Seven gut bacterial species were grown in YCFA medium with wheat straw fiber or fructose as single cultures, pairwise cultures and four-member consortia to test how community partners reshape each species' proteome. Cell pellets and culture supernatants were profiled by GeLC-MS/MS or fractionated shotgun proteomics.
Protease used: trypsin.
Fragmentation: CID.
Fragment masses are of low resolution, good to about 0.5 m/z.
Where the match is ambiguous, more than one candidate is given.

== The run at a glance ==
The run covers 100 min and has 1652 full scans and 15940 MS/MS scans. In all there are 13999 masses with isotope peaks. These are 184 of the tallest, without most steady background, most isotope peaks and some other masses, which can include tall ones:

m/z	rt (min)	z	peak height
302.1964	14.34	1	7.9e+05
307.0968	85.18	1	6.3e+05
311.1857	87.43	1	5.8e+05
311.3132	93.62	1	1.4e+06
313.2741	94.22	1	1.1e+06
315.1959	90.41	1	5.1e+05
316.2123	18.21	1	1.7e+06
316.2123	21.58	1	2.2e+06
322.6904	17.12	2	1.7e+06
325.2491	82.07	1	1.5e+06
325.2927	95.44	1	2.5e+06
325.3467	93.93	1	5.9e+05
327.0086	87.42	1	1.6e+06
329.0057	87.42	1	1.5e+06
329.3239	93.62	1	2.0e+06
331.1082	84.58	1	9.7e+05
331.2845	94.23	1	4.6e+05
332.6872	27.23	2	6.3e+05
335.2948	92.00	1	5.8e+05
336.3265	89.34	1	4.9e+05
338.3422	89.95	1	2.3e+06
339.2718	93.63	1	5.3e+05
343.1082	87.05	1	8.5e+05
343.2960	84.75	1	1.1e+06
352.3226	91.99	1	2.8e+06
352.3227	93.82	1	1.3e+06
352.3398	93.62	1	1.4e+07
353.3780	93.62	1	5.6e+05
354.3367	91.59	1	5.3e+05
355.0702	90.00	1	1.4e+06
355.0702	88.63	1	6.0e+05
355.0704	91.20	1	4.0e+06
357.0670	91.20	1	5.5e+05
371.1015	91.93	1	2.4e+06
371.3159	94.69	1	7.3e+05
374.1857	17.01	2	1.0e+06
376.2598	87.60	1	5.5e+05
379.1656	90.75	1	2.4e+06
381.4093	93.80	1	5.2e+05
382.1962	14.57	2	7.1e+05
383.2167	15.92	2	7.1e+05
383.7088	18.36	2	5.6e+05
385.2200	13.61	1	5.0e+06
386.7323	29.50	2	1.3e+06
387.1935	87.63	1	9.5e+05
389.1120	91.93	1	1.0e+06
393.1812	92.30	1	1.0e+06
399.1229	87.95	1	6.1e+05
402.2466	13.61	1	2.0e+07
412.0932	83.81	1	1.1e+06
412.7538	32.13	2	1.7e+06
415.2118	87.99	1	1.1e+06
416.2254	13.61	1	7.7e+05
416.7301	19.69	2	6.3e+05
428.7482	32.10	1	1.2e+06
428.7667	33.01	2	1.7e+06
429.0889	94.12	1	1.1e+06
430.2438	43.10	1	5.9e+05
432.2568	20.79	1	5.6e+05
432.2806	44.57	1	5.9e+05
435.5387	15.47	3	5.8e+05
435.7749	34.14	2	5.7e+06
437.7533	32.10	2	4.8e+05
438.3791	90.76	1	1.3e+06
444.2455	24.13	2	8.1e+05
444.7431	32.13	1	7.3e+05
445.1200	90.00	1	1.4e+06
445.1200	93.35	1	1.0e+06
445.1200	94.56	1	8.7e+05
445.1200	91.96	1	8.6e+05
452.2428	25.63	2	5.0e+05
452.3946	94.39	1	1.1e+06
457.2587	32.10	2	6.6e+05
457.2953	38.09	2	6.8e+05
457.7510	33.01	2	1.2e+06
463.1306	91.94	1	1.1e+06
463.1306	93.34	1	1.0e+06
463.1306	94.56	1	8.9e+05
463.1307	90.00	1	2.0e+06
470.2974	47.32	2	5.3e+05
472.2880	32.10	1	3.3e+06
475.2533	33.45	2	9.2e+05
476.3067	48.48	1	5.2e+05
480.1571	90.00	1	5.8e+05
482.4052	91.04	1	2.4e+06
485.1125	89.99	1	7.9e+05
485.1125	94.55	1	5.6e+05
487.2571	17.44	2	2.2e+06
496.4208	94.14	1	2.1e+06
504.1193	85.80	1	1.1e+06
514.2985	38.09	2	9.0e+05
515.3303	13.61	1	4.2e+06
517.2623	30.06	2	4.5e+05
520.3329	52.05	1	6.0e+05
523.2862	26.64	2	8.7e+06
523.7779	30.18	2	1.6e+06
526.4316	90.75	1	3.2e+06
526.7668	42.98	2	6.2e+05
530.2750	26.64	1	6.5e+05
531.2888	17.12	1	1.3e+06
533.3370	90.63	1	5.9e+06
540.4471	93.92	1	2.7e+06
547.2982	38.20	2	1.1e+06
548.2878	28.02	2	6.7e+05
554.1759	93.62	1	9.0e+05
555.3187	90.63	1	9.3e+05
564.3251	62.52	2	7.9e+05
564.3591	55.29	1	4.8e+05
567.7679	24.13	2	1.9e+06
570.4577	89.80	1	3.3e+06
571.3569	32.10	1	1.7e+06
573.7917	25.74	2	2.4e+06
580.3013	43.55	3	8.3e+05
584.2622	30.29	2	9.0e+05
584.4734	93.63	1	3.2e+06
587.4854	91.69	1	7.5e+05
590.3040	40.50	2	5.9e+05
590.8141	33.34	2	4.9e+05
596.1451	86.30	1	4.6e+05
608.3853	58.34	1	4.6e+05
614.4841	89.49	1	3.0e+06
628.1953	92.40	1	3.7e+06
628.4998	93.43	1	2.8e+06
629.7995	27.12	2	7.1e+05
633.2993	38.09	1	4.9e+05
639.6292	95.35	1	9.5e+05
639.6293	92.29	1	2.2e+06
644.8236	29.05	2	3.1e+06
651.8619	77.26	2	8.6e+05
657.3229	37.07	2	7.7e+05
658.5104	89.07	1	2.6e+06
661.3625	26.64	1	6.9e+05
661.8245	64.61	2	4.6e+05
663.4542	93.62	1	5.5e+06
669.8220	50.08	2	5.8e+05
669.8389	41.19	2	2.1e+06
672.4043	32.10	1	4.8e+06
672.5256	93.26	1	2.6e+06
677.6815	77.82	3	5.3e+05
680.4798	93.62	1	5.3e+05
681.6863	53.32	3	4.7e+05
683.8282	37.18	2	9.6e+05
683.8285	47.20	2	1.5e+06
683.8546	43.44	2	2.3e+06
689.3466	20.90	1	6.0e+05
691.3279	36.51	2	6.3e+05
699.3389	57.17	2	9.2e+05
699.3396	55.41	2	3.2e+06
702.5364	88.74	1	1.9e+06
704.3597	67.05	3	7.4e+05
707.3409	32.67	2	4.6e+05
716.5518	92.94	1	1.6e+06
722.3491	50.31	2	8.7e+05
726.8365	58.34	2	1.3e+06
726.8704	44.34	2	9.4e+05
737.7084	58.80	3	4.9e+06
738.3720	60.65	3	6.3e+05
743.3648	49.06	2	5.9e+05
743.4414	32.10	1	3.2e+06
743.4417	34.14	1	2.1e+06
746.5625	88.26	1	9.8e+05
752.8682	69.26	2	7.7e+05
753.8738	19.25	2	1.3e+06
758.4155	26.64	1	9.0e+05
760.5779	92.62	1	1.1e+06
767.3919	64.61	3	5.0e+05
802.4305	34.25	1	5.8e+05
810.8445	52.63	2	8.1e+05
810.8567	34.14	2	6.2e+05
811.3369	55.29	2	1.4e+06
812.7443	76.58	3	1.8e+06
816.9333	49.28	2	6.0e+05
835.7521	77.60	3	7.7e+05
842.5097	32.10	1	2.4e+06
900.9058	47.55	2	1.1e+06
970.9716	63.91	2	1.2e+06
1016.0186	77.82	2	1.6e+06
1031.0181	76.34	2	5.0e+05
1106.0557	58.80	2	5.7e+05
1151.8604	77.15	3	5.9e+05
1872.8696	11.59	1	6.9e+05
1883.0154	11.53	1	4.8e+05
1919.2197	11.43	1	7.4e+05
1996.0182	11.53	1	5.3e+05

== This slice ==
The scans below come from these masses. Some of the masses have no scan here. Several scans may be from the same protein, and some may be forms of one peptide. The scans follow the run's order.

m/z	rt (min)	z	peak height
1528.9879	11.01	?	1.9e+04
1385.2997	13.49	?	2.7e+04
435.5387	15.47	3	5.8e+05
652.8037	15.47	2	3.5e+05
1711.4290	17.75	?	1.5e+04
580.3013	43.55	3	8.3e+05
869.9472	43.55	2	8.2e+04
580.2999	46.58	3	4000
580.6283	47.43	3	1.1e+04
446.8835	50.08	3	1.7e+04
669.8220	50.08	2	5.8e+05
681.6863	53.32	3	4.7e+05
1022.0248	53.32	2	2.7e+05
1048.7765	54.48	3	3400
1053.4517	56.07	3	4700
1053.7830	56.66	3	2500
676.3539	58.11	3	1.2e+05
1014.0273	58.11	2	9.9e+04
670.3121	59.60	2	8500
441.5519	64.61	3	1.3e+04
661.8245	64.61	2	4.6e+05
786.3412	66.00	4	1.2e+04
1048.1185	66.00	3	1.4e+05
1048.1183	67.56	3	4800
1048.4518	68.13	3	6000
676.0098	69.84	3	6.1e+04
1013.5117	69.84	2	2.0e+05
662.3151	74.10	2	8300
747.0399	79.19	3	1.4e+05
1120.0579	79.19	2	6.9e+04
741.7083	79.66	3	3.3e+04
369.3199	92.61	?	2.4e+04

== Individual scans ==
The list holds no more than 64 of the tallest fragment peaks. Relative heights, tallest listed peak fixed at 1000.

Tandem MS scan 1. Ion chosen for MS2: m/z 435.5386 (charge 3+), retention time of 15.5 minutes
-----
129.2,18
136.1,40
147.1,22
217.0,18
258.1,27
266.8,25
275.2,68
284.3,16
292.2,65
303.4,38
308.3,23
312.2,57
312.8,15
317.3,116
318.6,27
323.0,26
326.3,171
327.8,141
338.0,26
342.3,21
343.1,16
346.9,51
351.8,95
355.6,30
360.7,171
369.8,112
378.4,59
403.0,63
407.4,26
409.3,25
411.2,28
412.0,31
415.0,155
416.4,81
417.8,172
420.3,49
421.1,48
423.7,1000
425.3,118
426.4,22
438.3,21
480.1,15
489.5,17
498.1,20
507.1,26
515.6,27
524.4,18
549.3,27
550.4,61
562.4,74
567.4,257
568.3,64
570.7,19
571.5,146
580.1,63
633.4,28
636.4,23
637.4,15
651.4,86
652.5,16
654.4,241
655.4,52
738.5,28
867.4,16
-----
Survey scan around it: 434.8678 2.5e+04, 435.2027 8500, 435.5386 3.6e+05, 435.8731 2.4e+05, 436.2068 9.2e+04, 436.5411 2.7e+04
Suggested sequence: YKEETSEYQK
ID confidence: high
Peaks accounted for: y1 at 147.1, b2 at 292.2, b5-H2O^2+ at 317.3, b5^2+ at 326.3, y5^2+ at 327.8, b6-H2O^2+ at 360.7, y6^2+ at 378.4, y3-H2O at 420.3, b7-H2O^2+ at 425.3, y3 at 438.3, y4-H2O at 549.3, y4 at 567.4, y4 13C at 568.3, y9^2+ at 571.5, y5-H2O at 636.4, b5 at 651.4, b5 13C at 652.5, y5 at 654.4, y5 13C at 655.4, b6 at 738.5, b7 at 867.4

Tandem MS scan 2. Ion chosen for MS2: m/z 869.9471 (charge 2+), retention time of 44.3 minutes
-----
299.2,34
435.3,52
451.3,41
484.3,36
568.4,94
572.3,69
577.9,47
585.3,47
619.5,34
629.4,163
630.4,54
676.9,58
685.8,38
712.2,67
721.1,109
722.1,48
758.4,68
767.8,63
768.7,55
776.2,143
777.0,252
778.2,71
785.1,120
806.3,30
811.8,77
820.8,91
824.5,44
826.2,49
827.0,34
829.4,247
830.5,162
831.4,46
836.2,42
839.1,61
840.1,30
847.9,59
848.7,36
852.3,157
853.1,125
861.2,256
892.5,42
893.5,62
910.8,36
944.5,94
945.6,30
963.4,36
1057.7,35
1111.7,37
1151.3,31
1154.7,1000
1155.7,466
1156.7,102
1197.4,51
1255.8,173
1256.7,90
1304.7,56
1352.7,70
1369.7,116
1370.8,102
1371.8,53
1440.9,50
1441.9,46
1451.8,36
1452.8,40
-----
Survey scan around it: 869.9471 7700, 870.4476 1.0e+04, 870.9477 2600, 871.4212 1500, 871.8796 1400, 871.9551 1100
Suggested sequence: VAQANTPLDAEGHFIR
ID confidence: high
Peaks accounted for: b3 at 299.2, y3 at 435.3, b5 at 484.3, b6-NH3 at 568.4, y4 at 572.3, y10^2+ at 577.9, b6 at 585.3, y5 at 629.4, y5 13C at 630.4, y13^2+ at 721.1, y6 at 758.4, y14^2+ at 785.1, y15^2+ at 820.8, y7 at 829.4, y7 13C at 830.5, precursor-H2O^2+ at 861.2, b9-H2O at 892.5, b9-NH3 at 893.5, y8 at 944.5, y8 13C at 945.6, b10-H2O at 963.4, y9 at 1057.7, y10 at 1154.7, y10 13C at 1155.7, y11 at 1255.8, y11 13C at 1256.7, b13 at 1304.7, y12-NH3 at 1352.7, y12 at 1369.7, y12 13C at 1370.8, b14 at 1451.8, b14 13C at 1452.8

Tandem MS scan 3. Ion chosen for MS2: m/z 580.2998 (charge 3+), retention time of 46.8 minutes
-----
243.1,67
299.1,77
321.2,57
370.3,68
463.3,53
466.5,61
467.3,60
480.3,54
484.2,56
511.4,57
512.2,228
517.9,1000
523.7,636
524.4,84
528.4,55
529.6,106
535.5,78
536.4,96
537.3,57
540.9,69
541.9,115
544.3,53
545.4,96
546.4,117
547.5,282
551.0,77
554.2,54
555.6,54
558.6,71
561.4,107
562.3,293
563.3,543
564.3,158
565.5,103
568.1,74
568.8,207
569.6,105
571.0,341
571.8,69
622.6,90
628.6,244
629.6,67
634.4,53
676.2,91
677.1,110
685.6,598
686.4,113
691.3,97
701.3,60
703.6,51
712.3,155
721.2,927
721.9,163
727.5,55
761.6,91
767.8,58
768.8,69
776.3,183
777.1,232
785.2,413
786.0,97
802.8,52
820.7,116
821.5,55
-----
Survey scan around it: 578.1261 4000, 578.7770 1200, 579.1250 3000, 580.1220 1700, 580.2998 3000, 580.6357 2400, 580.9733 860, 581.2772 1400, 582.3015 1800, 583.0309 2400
The same neutral mass as scan 2, at another charge, but 3 min later. The peaks in common include scan 2's b3, b5, y13^2+, y14^2+ and y15^2+.
Suggested sequence: VAQANTPLDAEGHFIR
ID confidence: fairly high
Peaks accounted for: b3 at 299.1, b4 at 370.3, b5 at 484.2, y14^3+ at 523.7, y9^2+ at 529.6, y11^2+ at 628.6, y12^2+ at 685.6, y13^2+ at 721.2, y14^2+ at 785.2, y15^2+ at 820.7

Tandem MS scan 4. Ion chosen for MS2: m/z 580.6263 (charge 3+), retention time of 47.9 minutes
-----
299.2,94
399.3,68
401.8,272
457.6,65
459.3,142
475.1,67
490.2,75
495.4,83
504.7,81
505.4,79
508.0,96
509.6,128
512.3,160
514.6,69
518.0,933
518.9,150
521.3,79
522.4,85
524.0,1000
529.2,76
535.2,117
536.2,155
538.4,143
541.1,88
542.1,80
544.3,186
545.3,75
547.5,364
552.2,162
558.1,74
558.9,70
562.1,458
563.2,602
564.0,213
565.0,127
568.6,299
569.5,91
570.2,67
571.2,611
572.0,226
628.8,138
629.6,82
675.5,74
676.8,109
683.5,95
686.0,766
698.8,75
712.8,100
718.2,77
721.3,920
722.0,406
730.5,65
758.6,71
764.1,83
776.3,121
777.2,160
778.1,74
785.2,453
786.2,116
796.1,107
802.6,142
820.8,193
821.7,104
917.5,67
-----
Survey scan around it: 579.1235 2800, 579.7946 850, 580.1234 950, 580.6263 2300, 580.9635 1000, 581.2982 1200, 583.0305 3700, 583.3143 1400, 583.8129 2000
Compared with scan 2, this peptide measures about 0.98 Da heavier. Shared peaks include scan 2's b3, y6, y13^2+, y14^2+ and y15^2+.
Suggested sequence: VAQAN(deam)TPLDAEGHFIR
ID confidence: fairly high
Peaks accounted for: b3 at 299.2, y14^3+ at 524.0, y9^2+ at 529.2, b11-H2O^2+ at 547.5, y11^2+ at 628.8, b7 at 683.5, y12^2+ at 686.0, y13^2+ at 721.3, y6 at 758.6, y14^2+ at 785.2, y15^2+ at 820.8

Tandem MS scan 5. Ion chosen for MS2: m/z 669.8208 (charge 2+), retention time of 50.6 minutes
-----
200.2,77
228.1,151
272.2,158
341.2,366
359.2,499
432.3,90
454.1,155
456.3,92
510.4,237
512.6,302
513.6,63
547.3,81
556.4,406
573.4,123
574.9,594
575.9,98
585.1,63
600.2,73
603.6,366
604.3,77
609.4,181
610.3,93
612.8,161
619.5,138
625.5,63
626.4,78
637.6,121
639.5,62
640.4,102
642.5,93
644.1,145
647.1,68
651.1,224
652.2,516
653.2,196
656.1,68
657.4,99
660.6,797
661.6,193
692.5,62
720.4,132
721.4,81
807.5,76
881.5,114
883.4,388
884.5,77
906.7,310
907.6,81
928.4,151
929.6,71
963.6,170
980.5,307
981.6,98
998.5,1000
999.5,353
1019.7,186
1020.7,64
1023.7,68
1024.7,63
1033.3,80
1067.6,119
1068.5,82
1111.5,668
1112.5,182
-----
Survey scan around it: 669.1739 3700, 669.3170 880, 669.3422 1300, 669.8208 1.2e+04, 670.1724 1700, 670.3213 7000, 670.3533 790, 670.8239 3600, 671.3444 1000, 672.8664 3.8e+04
Suggested sequence: NLIDYM(ox)DVSPR
ID confidence: high
Peaks accounted for: a2 at 200.2, b2 at 228.1, y2 at 272.2, b3 at 341.2, y3 at 359.2, b4 at 456.3, y9^2+ at 556.4, y5 at 573.4, y10^2+ at 612.8, precursor-H2O^2+ at 660.6, y6 at 720.4, y6 13C at 721.4, y7 at 883.4, y7 13C at 884.5, b8 at 980.5, b8 13C at 981.6, y8 at 998.5, y8 13C at 999.5, b9 at 1067.6, b9 13C at 1068.5, y9 at 1111.5, y9 13C at 1112.5

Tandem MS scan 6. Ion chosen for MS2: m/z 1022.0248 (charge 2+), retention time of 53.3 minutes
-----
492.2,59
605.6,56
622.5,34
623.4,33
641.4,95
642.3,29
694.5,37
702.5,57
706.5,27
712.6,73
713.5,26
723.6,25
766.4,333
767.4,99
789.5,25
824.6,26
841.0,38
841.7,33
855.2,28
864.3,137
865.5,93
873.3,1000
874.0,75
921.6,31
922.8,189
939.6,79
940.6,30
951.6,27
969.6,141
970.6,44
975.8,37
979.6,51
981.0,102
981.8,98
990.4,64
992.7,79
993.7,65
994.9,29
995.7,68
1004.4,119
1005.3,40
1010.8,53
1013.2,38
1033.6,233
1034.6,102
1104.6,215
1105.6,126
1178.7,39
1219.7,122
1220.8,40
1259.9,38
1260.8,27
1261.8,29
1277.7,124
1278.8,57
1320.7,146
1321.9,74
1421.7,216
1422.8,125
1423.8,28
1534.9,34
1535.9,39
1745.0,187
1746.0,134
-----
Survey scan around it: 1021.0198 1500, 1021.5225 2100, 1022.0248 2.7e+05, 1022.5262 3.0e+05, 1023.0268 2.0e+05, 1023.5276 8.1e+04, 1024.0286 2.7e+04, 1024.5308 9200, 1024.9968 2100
Suggested sequence: QAVPLLTTDAPAVGTGM(ox)EQK
ID confidence: high
Peaks accounted for: b6-NH3 at 605.6, b6 at 622.5, b7-NH3 at 706.5, b7 at 723.6, y7 at 766.4, y7 13C at 767.4, b8 at 824.6, y17-H2O^2+ at 864.3, y8 at 865.5, y17^2+ at 873.3, b9-H2O at 921.6, y18^2+ at 922.8, b9 at 939.6, b9 13C at 940.6, b10-H2O at 992.7, precursor-H2O^2+ at 1013.2, y10 at 1033.6, y10 13C at 1034.6, y11 at 1104.6, y11 13C at 1105.6, b12 at 1178.7, y12 at 1219.7, y12 13C at 1220.8, b13-H2O at 1259.9, b13 at 1277.7, b13 13C at 1278.8, y13 at 1320.7, y13 13C at 1321.9, y14 at 1421.7, y14 13C at 1422.8, y15 at 1534.9, y15 13C at 1535.9, y17 at 1745.0, y17 13C at 1746.0

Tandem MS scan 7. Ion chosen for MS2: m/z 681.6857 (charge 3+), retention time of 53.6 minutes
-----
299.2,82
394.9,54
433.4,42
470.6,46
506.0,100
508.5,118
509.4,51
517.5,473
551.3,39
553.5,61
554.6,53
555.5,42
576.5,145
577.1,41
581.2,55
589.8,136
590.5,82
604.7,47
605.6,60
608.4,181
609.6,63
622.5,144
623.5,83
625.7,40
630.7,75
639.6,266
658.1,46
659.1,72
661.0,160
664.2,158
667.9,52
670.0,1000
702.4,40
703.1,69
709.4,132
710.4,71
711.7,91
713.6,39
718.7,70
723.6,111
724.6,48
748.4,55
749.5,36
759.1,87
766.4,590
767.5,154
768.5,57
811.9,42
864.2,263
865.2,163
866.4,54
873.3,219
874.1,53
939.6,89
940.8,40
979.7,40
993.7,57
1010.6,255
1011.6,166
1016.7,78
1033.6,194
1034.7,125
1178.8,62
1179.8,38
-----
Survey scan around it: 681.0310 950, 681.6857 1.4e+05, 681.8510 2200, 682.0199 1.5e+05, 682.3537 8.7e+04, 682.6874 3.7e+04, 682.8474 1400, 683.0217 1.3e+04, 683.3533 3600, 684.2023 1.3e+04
The same neutral mass as scan 6, in a different charge state and at about the same time. Recurring here: scan 6's b6, b7, b9, b12, y7, y10 and y17^2+.
Suggested sequence: QAVPLLTTDAPAVGTGM(ox)EQK
ID confidence: high
Peaks accounted for: b3 at 299.2, y8^2+ at 433.4, b10^2+ at 506.0, y10-H2O^2+ at 508.5, y10^2+ at 517.5, y4 at 551.3, b12^2+ at 589.8, y5 at 608.4, y5 13C at 609.6, b6 at 622.5, b13^2+ at 639.6, y13^2+ at 661.0, y6 at 709.4, y6 13C at 710.4, y14^2+ at 711.7, b7 at 723.6, b7 13C at 724.6, y7-H2O at 748.4, y15-H2O^2+ at 759.1, y7 at 766.4, y7 13C at 767.5, y17-H2O^2+ at 864.2, y17^2+ at 873.3, b9 at 939.6, b9 13C at 940.8, b10 at 1010.6, b10 13C at 1011.6, y10 at 1033.6, y10 13C at 1034.7, b12 at 1178.8, b12 13C at 1179.8

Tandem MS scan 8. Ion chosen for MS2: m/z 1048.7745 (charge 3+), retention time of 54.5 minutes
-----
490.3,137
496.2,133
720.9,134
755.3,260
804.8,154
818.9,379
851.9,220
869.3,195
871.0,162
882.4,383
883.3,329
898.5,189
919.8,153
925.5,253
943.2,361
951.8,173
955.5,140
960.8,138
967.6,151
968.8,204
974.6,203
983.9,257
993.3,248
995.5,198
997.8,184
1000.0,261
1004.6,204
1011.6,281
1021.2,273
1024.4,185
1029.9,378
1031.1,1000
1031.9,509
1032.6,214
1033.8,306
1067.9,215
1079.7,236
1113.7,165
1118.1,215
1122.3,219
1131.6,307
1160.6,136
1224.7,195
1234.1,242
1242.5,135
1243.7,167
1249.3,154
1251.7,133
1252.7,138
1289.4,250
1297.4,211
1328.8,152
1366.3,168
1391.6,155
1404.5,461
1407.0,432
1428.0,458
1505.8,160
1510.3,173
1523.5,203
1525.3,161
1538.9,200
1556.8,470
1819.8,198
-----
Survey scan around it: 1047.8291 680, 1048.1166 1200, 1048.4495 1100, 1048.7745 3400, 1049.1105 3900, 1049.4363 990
Suggested sequence: VDHTDAEN(deam)PVVTDEITYMTADEEDN(deam)YR
ID confidence: low
Other candidates: VDHTDAEN(deam)PVVTDEITYMTADEEDNYR at M+1, very low
Peaks accounted for, taking the likeliest candidate: b15^2+ at 818.9, b16^2+ at 869.3, y16^2+ at 983.9, y17-H2O^2+ at 1024.4, y17^2+ at 1033.8, y19^2+ at 1131.6, b22^2+ at 1224.7, y22^2+ or b23^2+ at 1289.4, b25^2+ at 1404.5, b14 or y26^2+ at 1523.5

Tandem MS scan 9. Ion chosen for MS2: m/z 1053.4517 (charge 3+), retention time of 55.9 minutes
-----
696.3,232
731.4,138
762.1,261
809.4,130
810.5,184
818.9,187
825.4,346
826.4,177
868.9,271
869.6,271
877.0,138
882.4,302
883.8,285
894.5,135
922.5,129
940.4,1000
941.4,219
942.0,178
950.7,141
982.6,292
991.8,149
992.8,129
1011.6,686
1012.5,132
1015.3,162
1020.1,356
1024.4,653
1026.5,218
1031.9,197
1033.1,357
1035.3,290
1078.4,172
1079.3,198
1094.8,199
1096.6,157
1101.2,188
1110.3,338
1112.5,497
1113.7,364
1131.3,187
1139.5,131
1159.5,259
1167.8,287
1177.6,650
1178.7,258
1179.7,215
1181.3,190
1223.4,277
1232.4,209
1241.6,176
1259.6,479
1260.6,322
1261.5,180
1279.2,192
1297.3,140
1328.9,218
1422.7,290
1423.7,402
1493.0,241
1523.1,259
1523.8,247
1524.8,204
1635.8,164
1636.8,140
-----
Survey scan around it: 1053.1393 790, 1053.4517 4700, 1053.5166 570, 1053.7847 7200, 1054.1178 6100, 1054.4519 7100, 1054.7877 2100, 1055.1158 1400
Suggested sequence: VDHTDAENPVVTDEITYM(ox)TADEEDNYR
ID confidence: high
Peaks accounted for: y5 at 696.3, b14^2+ at 762.1, b15-H2O^2+ at 809.4, y6 at 825.4, y6 13C at 826.4, b16^2+ at 868.9, b8 at 882.4, y7 at 940.4, y7 13C at 941.4, b17^2+ at 950.7, y16^2+ at 991.8, y8 at 1011.6, y8 13C at 1012.5, b18^2+ at 1024.4, b20-H2O^2+ at 1101.2, b20^2+ at 1110.3, y9 at 1112.5, b21^2+ at 1167.8, b11 at 1177.6, b11 13C at 1178.7, b22^2+ at 1232.4, y10 at 1259.6, y11 at 1422.7, b26^2+ at 1493.0, y12 at 1523.8, y12 13C at 1524.8, b15 at 1635.8

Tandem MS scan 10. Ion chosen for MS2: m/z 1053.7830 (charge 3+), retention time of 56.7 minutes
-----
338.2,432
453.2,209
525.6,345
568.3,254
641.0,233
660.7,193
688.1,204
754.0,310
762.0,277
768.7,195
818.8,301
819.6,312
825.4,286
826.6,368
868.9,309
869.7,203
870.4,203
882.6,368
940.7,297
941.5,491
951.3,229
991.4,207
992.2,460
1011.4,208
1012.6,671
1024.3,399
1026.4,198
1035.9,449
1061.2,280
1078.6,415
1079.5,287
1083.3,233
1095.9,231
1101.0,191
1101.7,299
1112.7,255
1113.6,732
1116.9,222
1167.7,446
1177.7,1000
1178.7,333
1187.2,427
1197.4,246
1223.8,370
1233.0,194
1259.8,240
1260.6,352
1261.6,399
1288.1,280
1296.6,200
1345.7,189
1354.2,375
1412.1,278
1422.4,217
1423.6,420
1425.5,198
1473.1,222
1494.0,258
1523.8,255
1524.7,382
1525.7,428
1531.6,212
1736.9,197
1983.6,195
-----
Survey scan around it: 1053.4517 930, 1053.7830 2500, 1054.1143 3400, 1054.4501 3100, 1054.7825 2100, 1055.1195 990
Against scan 9, this peptide measures about 0.99 Da heavier. Shared peaks include that scan's b8, b11, b14^2+, b16^2+, b18^2+, b21^2+ and y16^2+.
Suggested sequence: VDHTDAENPVVTDEITYM(ox)TADEEDN(deam)YR
ID confidence: fairly high
Peaks accounted for: y2 at 338.2, y4 or b5 at 568.3, b14^2+ at 762.0, b15^2+ at 818.8, y13^2+ at 819.6, y6 at 826.6, b16^2+ at 868.9, b8 at 882.6, y7 or y15^2+ at 941.5, y16^2+ at 992.2, y8 at 1012.6, b18^2+ at 1024.3, b10 at 1078.6, b10 13C at 1079.5, y9 at 1113.6, b21^2+ at 1167.7, b11 at 1177.7, b11 13C at 1178.7, y10 at 1260.6, y22^2+ or b23^2+ at 1296.6, y23^2+ or b24^2+ at 1354.2, y11 at 1423.6, y25^2+ at 1473.1, y12 at 1524.7, y12 13C at 1525.7, b16 at 1736.9

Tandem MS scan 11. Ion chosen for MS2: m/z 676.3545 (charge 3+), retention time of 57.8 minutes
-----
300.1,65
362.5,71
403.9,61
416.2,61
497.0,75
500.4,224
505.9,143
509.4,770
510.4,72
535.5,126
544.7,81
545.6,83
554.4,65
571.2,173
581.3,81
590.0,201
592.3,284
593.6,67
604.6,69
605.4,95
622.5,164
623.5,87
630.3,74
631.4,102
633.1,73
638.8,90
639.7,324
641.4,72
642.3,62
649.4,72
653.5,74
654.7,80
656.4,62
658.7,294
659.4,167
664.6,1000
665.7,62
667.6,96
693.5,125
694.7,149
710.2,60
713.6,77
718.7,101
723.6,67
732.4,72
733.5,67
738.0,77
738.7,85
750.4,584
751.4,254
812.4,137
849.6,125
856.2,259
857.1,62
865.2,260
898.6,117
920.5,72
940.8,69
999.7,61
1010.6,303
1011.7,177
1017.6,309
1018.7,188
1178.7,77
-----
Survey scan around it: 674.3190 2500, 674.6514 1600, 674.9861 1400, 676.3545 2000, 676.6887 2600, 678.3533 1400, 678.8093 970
Against scan 6, the neutral mass is about 15.99 Da lighter. The peaks in common include that scan's b6, b7 and b12. Moved by the same mass, divided by the ion's charge: that scan's y7 to 750.4, y8 to 849.6, y10 to 1017.6, y17^2+ to 865.2.
Suggested sequence: QAVPLLTTDAPAVGTGMEQK
ID confidence: high
Peaks accounted for: b10-H2O^2+ at 497.0, y10-H2O^2+ at 500.4, b10^2+ at 505.9, b5 or y10^2+ at 509.4, y4 at 535.5, y11^2+ at 544.7, b11^2+ at 554.4, b12^2+ at 590.0, y5 at 592.3, b6-NH3 at 605.4, b6 at 622.5, b6 13C at 623.5, b13^2+ at 639.7, y6 at 693.5, y14-H2O^2+ at 694.7, b15^2+ at 718.7, b7 at 723.6, y7-H2O at 732.4, b16-H2O^2+ at 738.0, y7 at 750.4, y7 13C at 751.4, b17^2+ at 812.4, y8 at 849.6, y17-H2O^2+ at 856.2, y17^2+ at 865.2, y9 at 920.5, b10 at 1010.6, b10 13C at 1011.7, y10 at 1017.6, y10 13C at 1018.7, b12 at 1178.7

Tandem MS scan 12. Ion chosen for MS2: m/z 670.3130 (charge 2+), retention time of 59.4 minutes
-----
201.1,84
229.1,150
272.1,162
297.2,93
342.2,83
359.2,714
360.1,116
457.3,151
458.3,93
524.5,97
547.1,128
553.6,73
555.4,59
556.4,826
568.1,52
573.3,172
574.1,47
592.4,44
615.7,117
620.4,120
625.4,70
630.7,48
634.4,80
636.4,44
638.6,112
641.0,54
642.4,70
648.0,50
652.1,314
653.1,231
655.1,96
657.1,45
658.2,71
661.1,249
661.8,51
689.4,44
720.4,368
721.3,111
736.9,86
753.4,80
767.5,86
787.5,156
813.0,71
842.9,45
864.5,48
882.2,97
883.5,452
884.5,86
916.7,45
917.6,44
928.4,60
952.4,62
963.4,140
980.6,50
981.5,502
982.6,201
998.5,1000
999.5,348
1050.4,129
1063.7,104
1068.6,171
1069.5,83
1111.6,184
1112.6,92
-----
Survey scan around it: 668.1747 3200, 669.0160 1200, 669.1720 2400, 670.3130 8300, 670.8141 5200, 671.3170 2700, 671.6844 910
Compared with scan 5, the neutral mass is about 0.98 Da heavier. Shared peaks include scan 5's y2, y3, y5, y6, y7, y8, y9 and y9^2+.
Suggested sequence: N(deam)LIDYM(ox)DVSPR
ID confidence: high
Peaks accounted for: a2 at 201.1, b2 at 229.1, y2 at 272.1, b3 at 342.2, y3 at 359.2, y3 13C at 360.1, b4 at 457.3, y5-H2O at 555.4, y9^2+ at 556.4, y5 at 573.3, y5 13C at 574.1, a5 at 592.4, b5 at 620.4, y6 at 720.4, y6 13C at 721.3, b6 at 767.5, b7-H2O at 864.5, b7 at 882.2, y7 at 883.5, y7 13C at 884.5, b8-H2O at 963.4, y8-H2O at 980.6, b8 at 981.5, b8 13C at 982.6, y8 at 998.5, y8 13C at 999.5, b9-H2O at 1050.4, b9 at 1068.6, b9 13C at 1069.5, y9 at 1111.6, y9 13C at 1112.6

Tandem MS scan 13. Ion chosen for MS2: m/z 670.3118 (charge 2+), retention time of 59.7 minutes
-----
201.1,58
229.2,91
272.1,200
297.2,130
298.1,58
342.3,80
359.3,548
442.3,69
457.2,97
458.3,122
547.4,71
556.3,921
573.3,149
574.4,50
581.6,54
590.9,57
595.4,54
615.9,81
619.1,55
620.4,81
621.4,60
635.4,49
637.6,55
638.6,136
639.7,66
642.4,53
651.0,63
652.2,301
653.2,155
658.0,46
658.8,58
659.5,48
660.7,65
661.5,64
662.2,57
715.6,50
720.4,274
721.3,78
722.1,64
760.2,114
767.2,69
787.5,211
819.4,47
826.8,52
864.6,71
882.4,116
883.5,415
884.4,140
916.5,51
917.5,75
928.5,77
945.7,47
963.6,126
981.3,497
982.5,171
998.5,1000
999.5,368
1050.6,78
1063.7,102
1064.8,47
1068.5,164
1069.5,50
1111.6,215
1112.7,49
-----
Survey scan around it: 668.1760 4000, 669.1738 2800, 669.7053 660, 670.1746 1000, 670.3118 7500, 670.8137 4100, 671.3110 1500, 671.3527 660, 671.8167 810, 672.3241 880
The same precursor as scan 12 and at about the same time. Shared peaks include scan 12's y2, y3, y5, y6, y7, y8, y9 and y9^2+.
Suggested sequence: N(deam)LIDYM(ox)DVSPR
ID confidence: high
Peaks accounted for: a2 at 201.1, b2 at 229.2, y2 at 272.1, y3 at 359.3, y7^2+ at 442.3, b4 at 457.2, y4 at 458.3, y9^2+ at 556.3, y5 at 573.3, y5 13C at 574.4, b5 at 620.4, y6 at 720.4, y6 13C at 721.3, b7 at 882.4, y7 at 883.5, y7 13C at 884.4, b8 at 981.3, b8 13C at 982.5, y8 at 998.5, y8 13C at 999.5, b9-H2O at 1050.6, b9 at 1068.5, b9 13C at 1069.5, y9 at 1111.6, y9 13C at 1112.7

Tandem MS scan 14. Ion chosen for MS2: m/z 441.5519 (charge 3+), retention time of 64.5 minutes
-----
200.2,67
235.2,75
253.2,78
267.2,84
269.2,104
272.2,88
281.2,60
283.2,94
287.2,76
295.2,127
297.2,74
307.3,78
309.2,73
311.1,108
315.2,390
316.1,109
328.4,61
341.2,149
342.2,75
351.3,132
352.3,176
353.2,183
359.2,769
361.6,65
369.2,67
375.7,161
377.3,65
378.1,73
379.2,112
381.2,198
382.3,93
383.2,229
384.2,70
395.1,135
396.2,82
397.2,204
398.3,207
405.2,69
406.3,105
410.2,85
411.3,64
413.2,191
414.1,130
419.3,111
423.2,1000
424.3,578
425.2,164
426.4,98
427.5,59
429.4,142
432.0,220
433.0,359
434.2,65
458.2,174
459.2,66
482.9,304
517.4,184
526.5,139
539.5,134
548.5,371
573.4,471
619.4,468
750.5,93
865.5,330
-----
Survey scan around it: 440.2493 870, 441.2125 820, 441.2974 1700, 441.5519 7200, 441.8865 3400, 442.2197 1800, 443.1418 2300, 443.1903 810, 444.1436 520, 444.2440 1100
Relative to scan 5, this peptide measures about 15.99 Da lighter. Recurring here: that scan's b3, y2, y3 and y5. Moved by the same mass, divided by the ion's charge: that scan's y9^2+ to 548.5.
Suggested sequence: NLIDYMDVSPR
ID confidence: high
Peaks accounted for: a2 at 200.2, y2 at 272.2, y5^2+ at 287.2, b3 at 341.2, y3 at 359.2, b6^2+ at 375.7, b7^2+ at 433.0, y4 at 458.2, y4 13C at 459.2, b8^2+ at 482.9, b9-H2O^2+ at 517.4, b9^2+ at 526.5, y9^2+ at 548.5, y5 at 573.4, b5 at 619.4, b6 at 750.5, b7 at 865.5

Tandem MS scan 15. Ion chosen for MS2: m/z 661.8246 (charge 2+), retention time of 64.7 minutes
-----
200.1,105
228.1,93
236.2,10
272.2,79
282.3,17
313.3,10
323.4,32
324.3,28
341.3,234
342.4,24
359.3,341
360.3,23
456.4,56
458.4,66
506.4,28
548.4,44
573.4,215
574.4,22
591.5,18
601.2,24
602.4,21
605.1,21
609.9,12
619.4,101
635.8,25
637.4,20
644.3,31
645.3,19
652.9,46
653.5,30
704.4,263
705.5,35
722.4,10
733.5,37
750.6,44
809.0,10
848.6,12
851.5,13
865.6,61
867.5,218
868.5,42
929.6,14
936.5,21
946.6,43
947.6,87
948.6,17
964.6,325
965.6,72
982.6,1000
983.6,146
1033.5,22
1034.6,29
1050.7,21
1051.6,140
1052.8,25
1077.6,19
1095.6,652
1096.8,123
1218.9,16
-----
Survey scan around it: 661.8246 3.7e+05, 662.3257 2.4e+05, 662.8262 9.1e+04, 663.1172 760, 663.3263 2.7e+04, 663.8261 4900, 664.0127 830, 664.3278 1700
Same neutral mass as scan 14, at another charge and at about the same time. The peaks in common include that scan's b5, b6, b7, y2, y3, y4, y5 and y9^2+.
Suggested sequence: NLIDYMDVSPR
ID confidence: high
Peaks accounted for: a2 at 200.1, b2 at 228.1, y2 at 272.2, b3-H2O at 323.4, b3 at 341.3, y3 at 359.3, y3 13C at 360.3, b4 at 456.4, y4 at 458.4, y9^2+ at 548.4, y5 at 573.4, y5 13C at 574.4, y10^2+ at 605.1, b5 at 619.4, precursor-H2O^2+ at 652.9, y6 at 704.4, y6 13C at 705.5, b6-NH3 at 733.5, b6 at 750.6, b7 at 865.6, y7 at 867.5, y7 13C at 868.5, a8 at 936.5, b8-H2O at 946.6, b8-NH3 at 947.6, b8-NH3 13C at 948.6, b8 at 964.6, y8 at 982.6, y8 13C at 983.6, b9-H2O at 1033.5, b9-NH3 at 1034.6, b9 at 1051.6, b9 13C at 1052.8, y9-H2O at 1077.6, y9 at 1095.6, y9 13C at 1096.8

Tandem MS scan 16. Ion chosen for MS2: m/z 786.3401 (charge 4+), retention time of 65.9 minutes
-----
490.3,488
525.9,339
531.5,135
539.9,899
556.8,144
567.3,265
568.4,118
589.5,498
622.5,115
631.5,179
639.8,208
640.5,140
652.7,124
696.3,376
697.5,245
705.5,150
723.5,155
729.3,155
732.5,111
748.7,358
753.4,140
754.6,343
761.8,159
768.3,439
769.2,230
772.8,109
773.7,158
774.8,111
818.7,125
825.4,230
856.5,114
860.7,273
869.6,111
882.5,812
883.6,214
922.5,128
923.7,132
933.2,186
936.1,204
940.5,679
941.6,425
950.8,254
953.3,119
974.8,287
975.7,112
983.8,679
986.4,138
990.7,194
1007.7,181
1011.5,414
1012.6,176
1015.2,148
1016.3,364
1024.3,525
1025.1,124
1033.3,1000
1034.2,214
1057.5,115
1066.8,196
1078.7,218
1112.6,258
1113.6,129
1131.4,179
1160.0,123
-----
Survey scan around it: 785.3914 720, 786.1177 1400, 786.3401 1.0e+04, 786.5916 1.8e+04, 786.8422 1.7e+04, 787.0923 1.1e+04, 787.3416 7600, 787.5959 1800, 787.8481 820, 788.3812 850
Against scan 9, this peptide measures about 16.00 Da lighter. Shared peaks include that scan's b8, b17^2+, y5, y6, y7, y8 and y9. Moved by the same mass, divided by the ion's charge: that scan's b18^2+ to 1016.3, y16^2+ to 983.8.
Suggested sequence: VDHTDAENPVVTDEITYMTADEEDNYR
ID confidence: high
Peaks accounted for: b9^2+ at 490.3, b10^2+ at 539.9, y4 at 567.3, b11^2+ at 589.5, y5 at 696.3, y12^2+ at 754.6, b7 at 768.3, b7 13C at 769.2, b15^2+ at 818.7, y6 at 825.4, b8 at 882.5, b8 13C at 883.6, y7-H2O at 922.5, y15^2+ at 933.2, y7 at 940.5, y7 13C at 941.6, b17^2+ at 950.8, y16^2+ at 983.8, y8 at 1011.5, y8 13C at 1012.6, b18^2+ at 1016.3, y17^2+ at 1033.3, b19^2+ at 1066.8, y9 at 1112.6, y9 13C at 1113.6

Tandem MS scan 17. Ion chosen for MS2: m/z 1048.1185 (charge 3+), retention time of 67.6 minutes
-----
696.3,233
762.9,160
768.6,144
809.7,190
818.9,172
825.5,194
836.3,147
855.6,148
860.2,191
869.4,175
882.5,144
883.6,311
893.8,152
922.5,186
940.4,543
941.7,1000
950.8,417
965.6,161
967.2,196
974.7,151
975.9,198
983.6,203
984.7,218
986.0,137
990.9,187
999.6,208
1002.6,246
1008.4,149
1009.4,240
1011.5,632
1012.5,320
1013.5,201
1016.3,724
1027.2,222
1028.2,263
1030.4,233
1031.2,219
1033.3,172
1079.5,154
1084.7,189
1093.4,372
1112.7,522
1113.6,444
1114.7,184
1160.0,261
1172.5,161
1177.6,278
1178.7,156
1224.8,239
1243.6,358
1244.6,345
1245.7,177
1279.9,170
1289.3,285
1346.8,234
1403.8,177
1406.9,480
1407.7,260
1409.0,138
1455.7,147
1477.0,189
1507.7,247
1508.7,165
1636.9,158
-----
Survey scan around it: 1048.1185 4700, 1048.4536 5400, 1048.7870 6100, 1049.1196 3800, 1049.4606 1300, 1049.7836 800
The same neutral mass as scan 16, in a different charge state, but 2 min later. Shared peaks include scan 16's b18^2+, y5, y6, y7, y8, y9, y16^2+ and y17^2+.
Suggested sequence: VDHTDAENPVVTDEITYMTADEEDNYR
ID confidence: fairly high
Peaks accounted for: y5 at 696.3, y6 at 825.5, b16-H2O^2+ at 860.2, b8 at 882.5, y7-H2O at 922.5, y7 at 940.4, b17-H2O^2+ at 941.7, b17^2+ at 950.8, y16^2+ at 983.6, y8 at 1011.5, y8 13C at 1012.5, b18^2+ at 1016.3, y17^2+ at 1033.3, y9 at 1112.7, y9 13C at 1113.6, b21^2+ at 1160.0, b11 at 1177.6, b11 13C at 1178.7, y10 at 1243.6, y10 13C at 1244.6, y11 at 1406.9, y12 at 1507.7, y12 13C at 1508.7

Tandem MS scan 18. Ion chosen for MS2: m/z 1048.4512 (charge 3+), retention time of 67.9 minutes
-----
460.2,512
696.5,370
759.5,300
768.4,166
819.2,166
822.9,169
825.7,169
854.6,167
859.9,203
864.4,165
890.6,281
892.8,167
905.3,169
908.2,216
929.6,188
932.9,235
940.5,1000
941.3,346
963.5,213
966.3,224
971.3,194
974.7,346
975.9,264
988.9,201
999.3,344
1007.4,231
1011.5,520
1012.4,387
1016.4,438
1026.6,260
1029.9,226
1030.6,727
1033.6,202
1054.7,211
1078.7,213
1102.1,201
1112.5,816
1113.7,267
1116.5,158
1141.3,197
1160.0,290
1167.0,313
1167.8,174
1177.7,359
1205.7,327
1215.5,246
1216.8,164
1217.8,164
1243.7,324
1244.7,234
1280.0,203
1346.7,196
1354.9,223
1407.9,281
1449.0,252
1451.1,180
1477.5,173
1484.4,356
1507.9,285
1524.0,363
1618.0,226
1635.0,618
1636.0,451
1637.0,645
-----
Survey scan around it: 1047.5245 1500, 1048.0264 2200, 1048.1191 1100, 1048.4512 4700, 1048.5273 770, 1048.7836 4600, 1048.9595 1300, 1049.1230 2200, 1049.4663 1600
Suggested sequence: VDHTDAENPVVTDEITYMTADEEDNYR at M+1
ID confidence: medium
Other candidates: VDHTDAEN(deam)PVVTDEITYMTADEEDNYR, very low
Peaks accounted for, taking the likeliest candidate: y5 at 696.5, b7 at 768.4, y15^2+ at 932.9, y7 at 940.5, y7 13C at 941.3, y8 at 1011.5, y8 13C at 1012.4, b18^2+ at 1016.4, b10 at 1078.7, b20^2+ at 1102.1, y9 at 1112.5, y9 13C at 1113.7, b11 at 1177.7, y10 at 1243.7, y10 13C at 1244.7

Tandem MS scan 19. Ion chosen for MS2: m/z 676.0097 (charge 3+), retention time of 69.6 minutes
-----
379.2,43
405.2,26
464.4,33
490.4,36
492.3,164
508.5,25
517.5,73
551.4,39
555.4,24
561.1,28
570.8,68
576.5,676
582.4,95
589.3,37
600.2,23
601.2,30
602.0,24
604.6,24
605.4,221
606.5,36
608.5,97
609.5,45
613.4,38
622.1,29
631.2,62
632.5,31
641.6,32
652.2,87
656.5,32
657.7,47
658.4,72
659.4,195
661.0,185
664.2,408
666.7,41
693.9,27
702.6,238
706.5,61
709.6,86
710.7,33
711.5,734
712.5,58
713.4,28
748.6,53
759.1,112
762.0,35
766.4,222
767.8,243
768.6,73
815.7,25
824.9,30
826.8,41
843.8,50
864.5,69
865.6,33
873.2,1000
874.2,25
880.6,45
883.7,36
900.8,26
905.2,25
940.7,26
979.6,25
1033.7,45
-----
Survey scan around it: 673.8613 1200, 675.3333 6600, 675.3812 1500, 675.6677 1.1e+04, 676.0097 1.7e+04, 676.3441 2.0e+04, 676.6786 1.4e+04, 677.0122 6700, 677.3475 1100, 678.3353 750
Against scan 6, the neutral mass is about 17.03 Da lighter. The peaks in common include scan 6's y7 and y17^2+. Shifted by that mass: scan 6's b6 to 605.4, b7 to 706.5.
Suggested sequence: (pyro)-QAVPLLTTDAPAVGTGM(ox)EQK
ID confidence: high
Peaks accounted for: b4 at 379.2, b5 at 492.3, y4 at 551.4, b6 at 605.4, b6 13C at 606.5, y5 at 608.5, y5 13C at 609.5, b14^2+ at 659.4, y13^2+ at 661.0, y14-H2O^2+ at 702.6, b7 at 706.5, y14^2+ at 711.5, y15-H2O^2+ at 759.1, y7 at 766.4, y15^2+ at 767.8, y17^2+ at 873.2

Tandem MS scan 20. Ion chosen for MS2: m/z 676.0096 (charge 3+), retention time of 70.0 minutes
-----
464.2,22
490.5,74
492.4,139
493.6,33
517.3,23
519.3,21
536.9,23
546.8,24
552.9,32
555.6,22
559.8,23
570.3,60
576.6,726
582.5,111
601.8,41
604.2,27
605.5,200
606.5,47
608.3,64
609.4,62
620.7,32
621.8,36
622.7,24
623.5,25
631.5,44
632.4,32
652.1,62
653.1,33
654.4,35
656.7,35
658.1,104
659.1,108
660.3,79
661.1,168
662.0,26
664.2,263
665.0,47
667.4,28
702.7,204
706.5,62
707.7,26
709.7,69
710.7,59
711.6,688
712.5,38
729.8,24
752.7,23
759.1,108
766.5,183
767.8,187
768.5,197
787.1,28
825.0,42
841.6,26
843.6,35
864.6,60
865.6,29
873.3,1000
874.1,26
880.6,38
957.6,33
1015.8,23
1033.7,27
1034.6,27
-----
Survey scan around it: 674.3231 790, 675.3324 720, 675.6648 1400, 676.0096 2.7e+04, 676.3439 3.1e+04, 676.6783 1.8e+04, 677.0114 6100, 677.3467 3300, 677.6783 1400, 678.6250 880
The same precursor as scan 19 and at about the same time. The peaks in common include that scan's b6, b7, y5, y7, y13^2+, y14^2+, y15^2+ and y17^2+.
Suggested sequence: (pyro)-QAVPLLTTDAPAVGTGM(ox)EQK
ID confidence: high
Peaks accounted for: b5 at 492.4, b5 13C at 493.6, b6 at 605.5, b6 13C at 606.5, y5 at 608.3, y13^2+ at 661.1, y14-H2O^2+ at 702.7, b7 at 706.5, y14^2+ at 711.6, y15-H2O^2+ at 759.1, y7 at 766.5, y15^2+ at 767.8, y17^2+ at 873.3, y10 at 1033.7

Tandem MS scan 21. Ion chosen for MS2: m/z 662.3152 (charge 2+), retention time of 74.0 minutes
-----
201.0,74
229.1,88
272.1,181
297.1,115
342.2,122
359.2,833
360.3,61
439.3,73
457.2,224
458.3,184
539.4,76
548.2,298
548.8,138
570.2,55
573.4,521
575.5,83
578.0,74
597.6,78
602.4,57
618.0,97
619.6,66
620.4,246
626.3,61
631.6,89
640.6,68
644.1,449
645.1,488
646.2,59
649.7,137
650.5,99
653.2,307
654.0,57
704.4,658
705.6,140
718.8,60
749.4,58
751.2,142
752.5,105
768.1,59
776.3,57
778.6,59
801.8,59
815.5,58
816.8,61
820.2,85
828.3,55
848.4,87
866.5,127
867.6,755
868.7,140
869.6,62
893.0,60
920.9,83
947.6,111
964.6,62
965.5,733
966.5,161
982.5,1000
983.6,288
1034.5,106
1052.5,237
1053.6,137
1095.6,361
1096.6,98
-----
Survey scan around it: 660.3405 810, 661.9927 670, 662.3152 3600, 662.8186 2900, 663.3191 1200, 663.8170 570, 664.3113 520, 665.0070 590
Against scan 15, the neutral mass is about 0.98 Da heavier. Recurring here: scan 15's y2, y3, y5, y6, y7, y8, y9 and y9^2+.
Suggested sequence: N(deam)LIDYMDVSPR
ID confidence: high
Peaks accounted for: a2 at 201.0, b2 at 229.1, y2 at 272.1, b3 at 342.2, y3 at 359.2, y3 13C at 360.3, b4-H2O at 439.3, b4 at 457.2, y9^2+ at 548.2, y5 at 573.4, b5-H2O at 602.4, b5 at 620.4, precursor-H2O^2+ at 653.2, y6 at 704.4, y6 13C at 705.6, b6 at 751.2, b7-H2O at 848.4, b7 at 866.5, y7 at 867.6, y7 13C at 868.7, b8-H2O at 947.6, y8-H2O at 964.6, b8 at 965.5, b8 13C at 966.5, y8 at 982.5, y8 13C at 983.6, b9-H2O at 1034.5, b9 at 1052.5, b9 13C at 1053.6, y9 at 1095.6, y9 13C at 1096.6

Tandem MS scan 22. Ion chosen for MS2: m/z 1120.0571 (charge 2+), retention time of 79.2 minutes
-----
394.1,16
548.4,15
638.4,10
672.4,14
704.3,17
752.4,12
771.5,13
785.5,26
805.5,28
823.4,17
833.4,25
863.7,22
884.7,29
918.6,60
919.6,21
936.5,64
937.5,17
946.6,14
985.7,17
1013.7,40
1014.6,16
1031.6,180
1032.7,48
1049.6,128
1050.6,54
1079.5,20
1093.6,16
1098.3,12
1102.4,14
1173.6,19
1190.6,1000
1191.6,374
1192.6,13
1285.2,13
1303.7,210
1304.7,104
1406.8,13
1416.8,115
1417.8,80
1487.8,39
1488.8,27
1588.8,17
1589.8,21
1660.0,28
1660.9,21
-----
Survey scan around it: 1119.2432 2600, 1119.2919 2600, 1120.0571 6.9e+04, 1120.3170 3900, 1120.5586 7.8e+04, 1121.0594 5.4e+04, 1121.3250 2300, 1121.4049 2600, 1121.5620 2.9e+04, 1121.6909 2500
Suggested sequence: M(ox)VFSVATALIPFLENDDANR
ID confidence: high
Peaks accounted for: b7 at 752.4, b8-H2O at 805.5, y7 at 833.4, b9-H2O at 918.6, b9-H2O 13C at 919.6, b9 at 936.5, b9 13C at 937.5, b10-H2O at 1031.6, b10-H2O 13C at 1032.7, b10 at 1049.6, b10 13C at 1050.6, y9 at 1093.6, y10 at 1190.6, y10 13C at 1191.6, y11 at 1303.7, y11 13C at 1304.7, b13 at 1406.8, y12 at 1416.8, y12 13C at 1417.8, y13 at 1487.8, y13 13C at 1488.8, y15 at 1660.0, y15 13C at 1660.9

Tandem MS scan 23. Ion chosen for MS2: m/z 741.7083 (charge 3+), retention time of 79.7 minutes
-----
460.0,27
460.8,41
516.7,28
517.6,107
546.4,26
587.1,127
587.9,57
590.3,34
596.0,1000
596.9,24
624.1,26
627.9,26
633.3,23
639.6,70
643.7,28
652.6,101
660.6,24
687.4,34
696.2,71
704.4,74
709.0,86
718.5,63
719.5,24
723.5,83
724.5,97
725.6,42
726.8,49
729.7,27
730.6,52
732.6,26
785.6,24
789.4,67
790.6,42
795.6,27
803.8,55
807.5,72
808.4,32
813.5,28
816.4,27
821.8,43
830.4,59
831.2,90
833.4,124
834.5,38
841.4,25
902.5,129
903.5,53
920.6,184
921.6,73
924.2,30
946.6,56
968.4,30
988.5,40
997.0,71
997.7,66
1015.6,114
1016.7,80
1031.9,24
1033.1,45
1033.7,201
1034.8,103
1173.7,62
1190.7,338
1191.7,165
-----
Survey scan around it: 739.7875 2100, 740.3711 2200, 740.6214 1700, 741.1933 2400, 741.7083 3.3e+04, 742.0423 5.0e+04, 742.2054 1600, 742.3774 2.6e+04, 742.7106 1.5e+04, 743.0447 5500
Compared with scan 22, this peptide measures about 16.00 Da lighter. Shared peaks include scan 22's y7 and y10. Shifted by that mass: scan 22's b9 to 920.6, b10 to 1033.7.
Suggested sequence: MVFSVATALIPFLENDDANR
ID confidence: fairly high
Peaks accounted for: b10^2+ at 517.6, b5-H2O at 546.4, y5 at 590.3, y10^2+ at 596.0, y11^2+ at 652.6, y6 at 704.4, y12^2+ at 709.0, b8-H2O at 789.4, b8-H2O 13C at 790.6, b8 at 807.5, b8 13C at 808.4, y7-NH3 at 816.4, y7 at 833.4, y7 13C at 834.5, b9-H2O at 902.5, b9-H2O 13C at 903.5, b9 at 920.6, b9 13C at 921.6, y8 at 946.6, b10-H2O at 1015.6, b10-H2O 13C at 1016.7, b10 at 1033.7, b10 13C at 1034.8, y10 at 1190.7, y10 13C at 1191.7

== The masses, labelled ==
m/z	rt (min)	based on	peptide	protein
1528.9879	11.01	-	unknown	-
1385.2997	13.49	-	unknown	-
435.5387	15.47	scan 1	YKEETSEYQK	rpoB
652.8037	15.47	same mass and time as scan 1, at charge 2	YKEETSEYQK	rpoB
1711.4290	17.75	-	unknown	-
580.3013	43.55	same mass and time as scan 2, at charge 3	VAQANTPLDAEGHFIR	rpoB
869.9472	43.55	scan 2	VAQANTPLDAEGHFIR	rpoB
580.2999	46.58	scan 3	VAQANTPLDAEGHFIR	rpoB
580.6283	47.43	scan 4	VAQAN(deam)TPLDAEGHFIR	rpoB
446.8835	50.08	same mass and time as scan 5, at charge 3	NLIDYM(ox)DVSPR	rpoB
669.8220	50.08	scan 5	NLIDYM(ox)DVSPR	rpoB
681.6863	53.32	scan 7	QAVPLLTTDAPAVGTGM(ox)EQK	rpoB
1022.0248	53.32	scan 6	QAVPLLTTDAPAVGTGM(ox)EQK	rpoB
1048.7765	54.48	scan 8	VDHTDAEN(deam)PVVTDEITYMTADEEDN(deam)YR (uncertain)	rpoB, if the peptide is right
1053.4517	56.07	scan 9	VDHTDAENPVVTDEITYM(ox)TADEEDNYR	rpoB
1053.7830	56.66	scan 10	VDHTDAENPVVTDEITYM(ox)TADEEDN(deam)YR	rpoB
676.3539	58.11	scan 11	QAVPLLTTDAPAVGTGMEQK	rpoB
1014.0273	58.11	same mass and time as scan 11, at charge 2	QAVPLLTTDAPAVGTGMEQK	rpoB
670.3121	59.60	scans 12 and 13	N(deam)LIDYM(ox)DVSPR	rpoB
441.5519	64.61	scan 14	NLIDYMDVSPR	rpoB
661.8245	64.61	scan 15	NLIDYMDVSPR	rpoB
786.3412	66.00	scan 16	VDHTDAENPVVTDEITYMTADEEDNYR	rpoB
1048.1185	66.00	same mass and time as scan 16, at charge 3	VDHTDAENPVVTDEITYMTADEEDNYR	rpoB
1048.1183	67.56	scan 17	VDHTDAENPVVTDEITYMTADEEDNYR	rpoB
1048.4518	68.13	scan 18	VDHTDAENPVVTDEITYMTADEEDNYR at M+1 (uncertain)	rpoB, if the peptide is right
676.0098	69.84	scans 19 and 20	(pyro)-QAVPLLTTDAPAVGTGM(ox)EQK	rpoB
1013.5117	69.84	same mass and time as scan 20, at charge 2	(pyro)-QAVPLLTTDAPAVGTGM(ox)EQK	rpoB
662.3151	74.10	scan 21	N(deam)LIDYMDVSPR	rpoB
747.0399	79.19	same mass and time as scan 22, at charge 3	M(ox)VFSVATALIPFLENDDANR	rpoB
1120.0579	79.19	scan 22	M(ox)VFSVATALIPFLENDDANR	rpoB
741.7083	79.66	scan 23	MVFSVATALIPFLENDDANR	rpoB
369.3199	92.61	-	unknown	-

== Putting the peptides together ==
- Scans 1, 2, 3, 4, 5, 6, 7, 9, 10, 11, 12, 13, 14, 15, 16, 17, 19, 20, 21, 22 and 23: 6 peptides of DNA-directed RNA polymerase subunit beta (rpoB, A0A1M5ZRY5, Butyrivibrio fibrisolvens). These scans cover residues 577-619, 626-666 and 676-695 of its 1289 residues. Scans 8 and 18 may belong here too.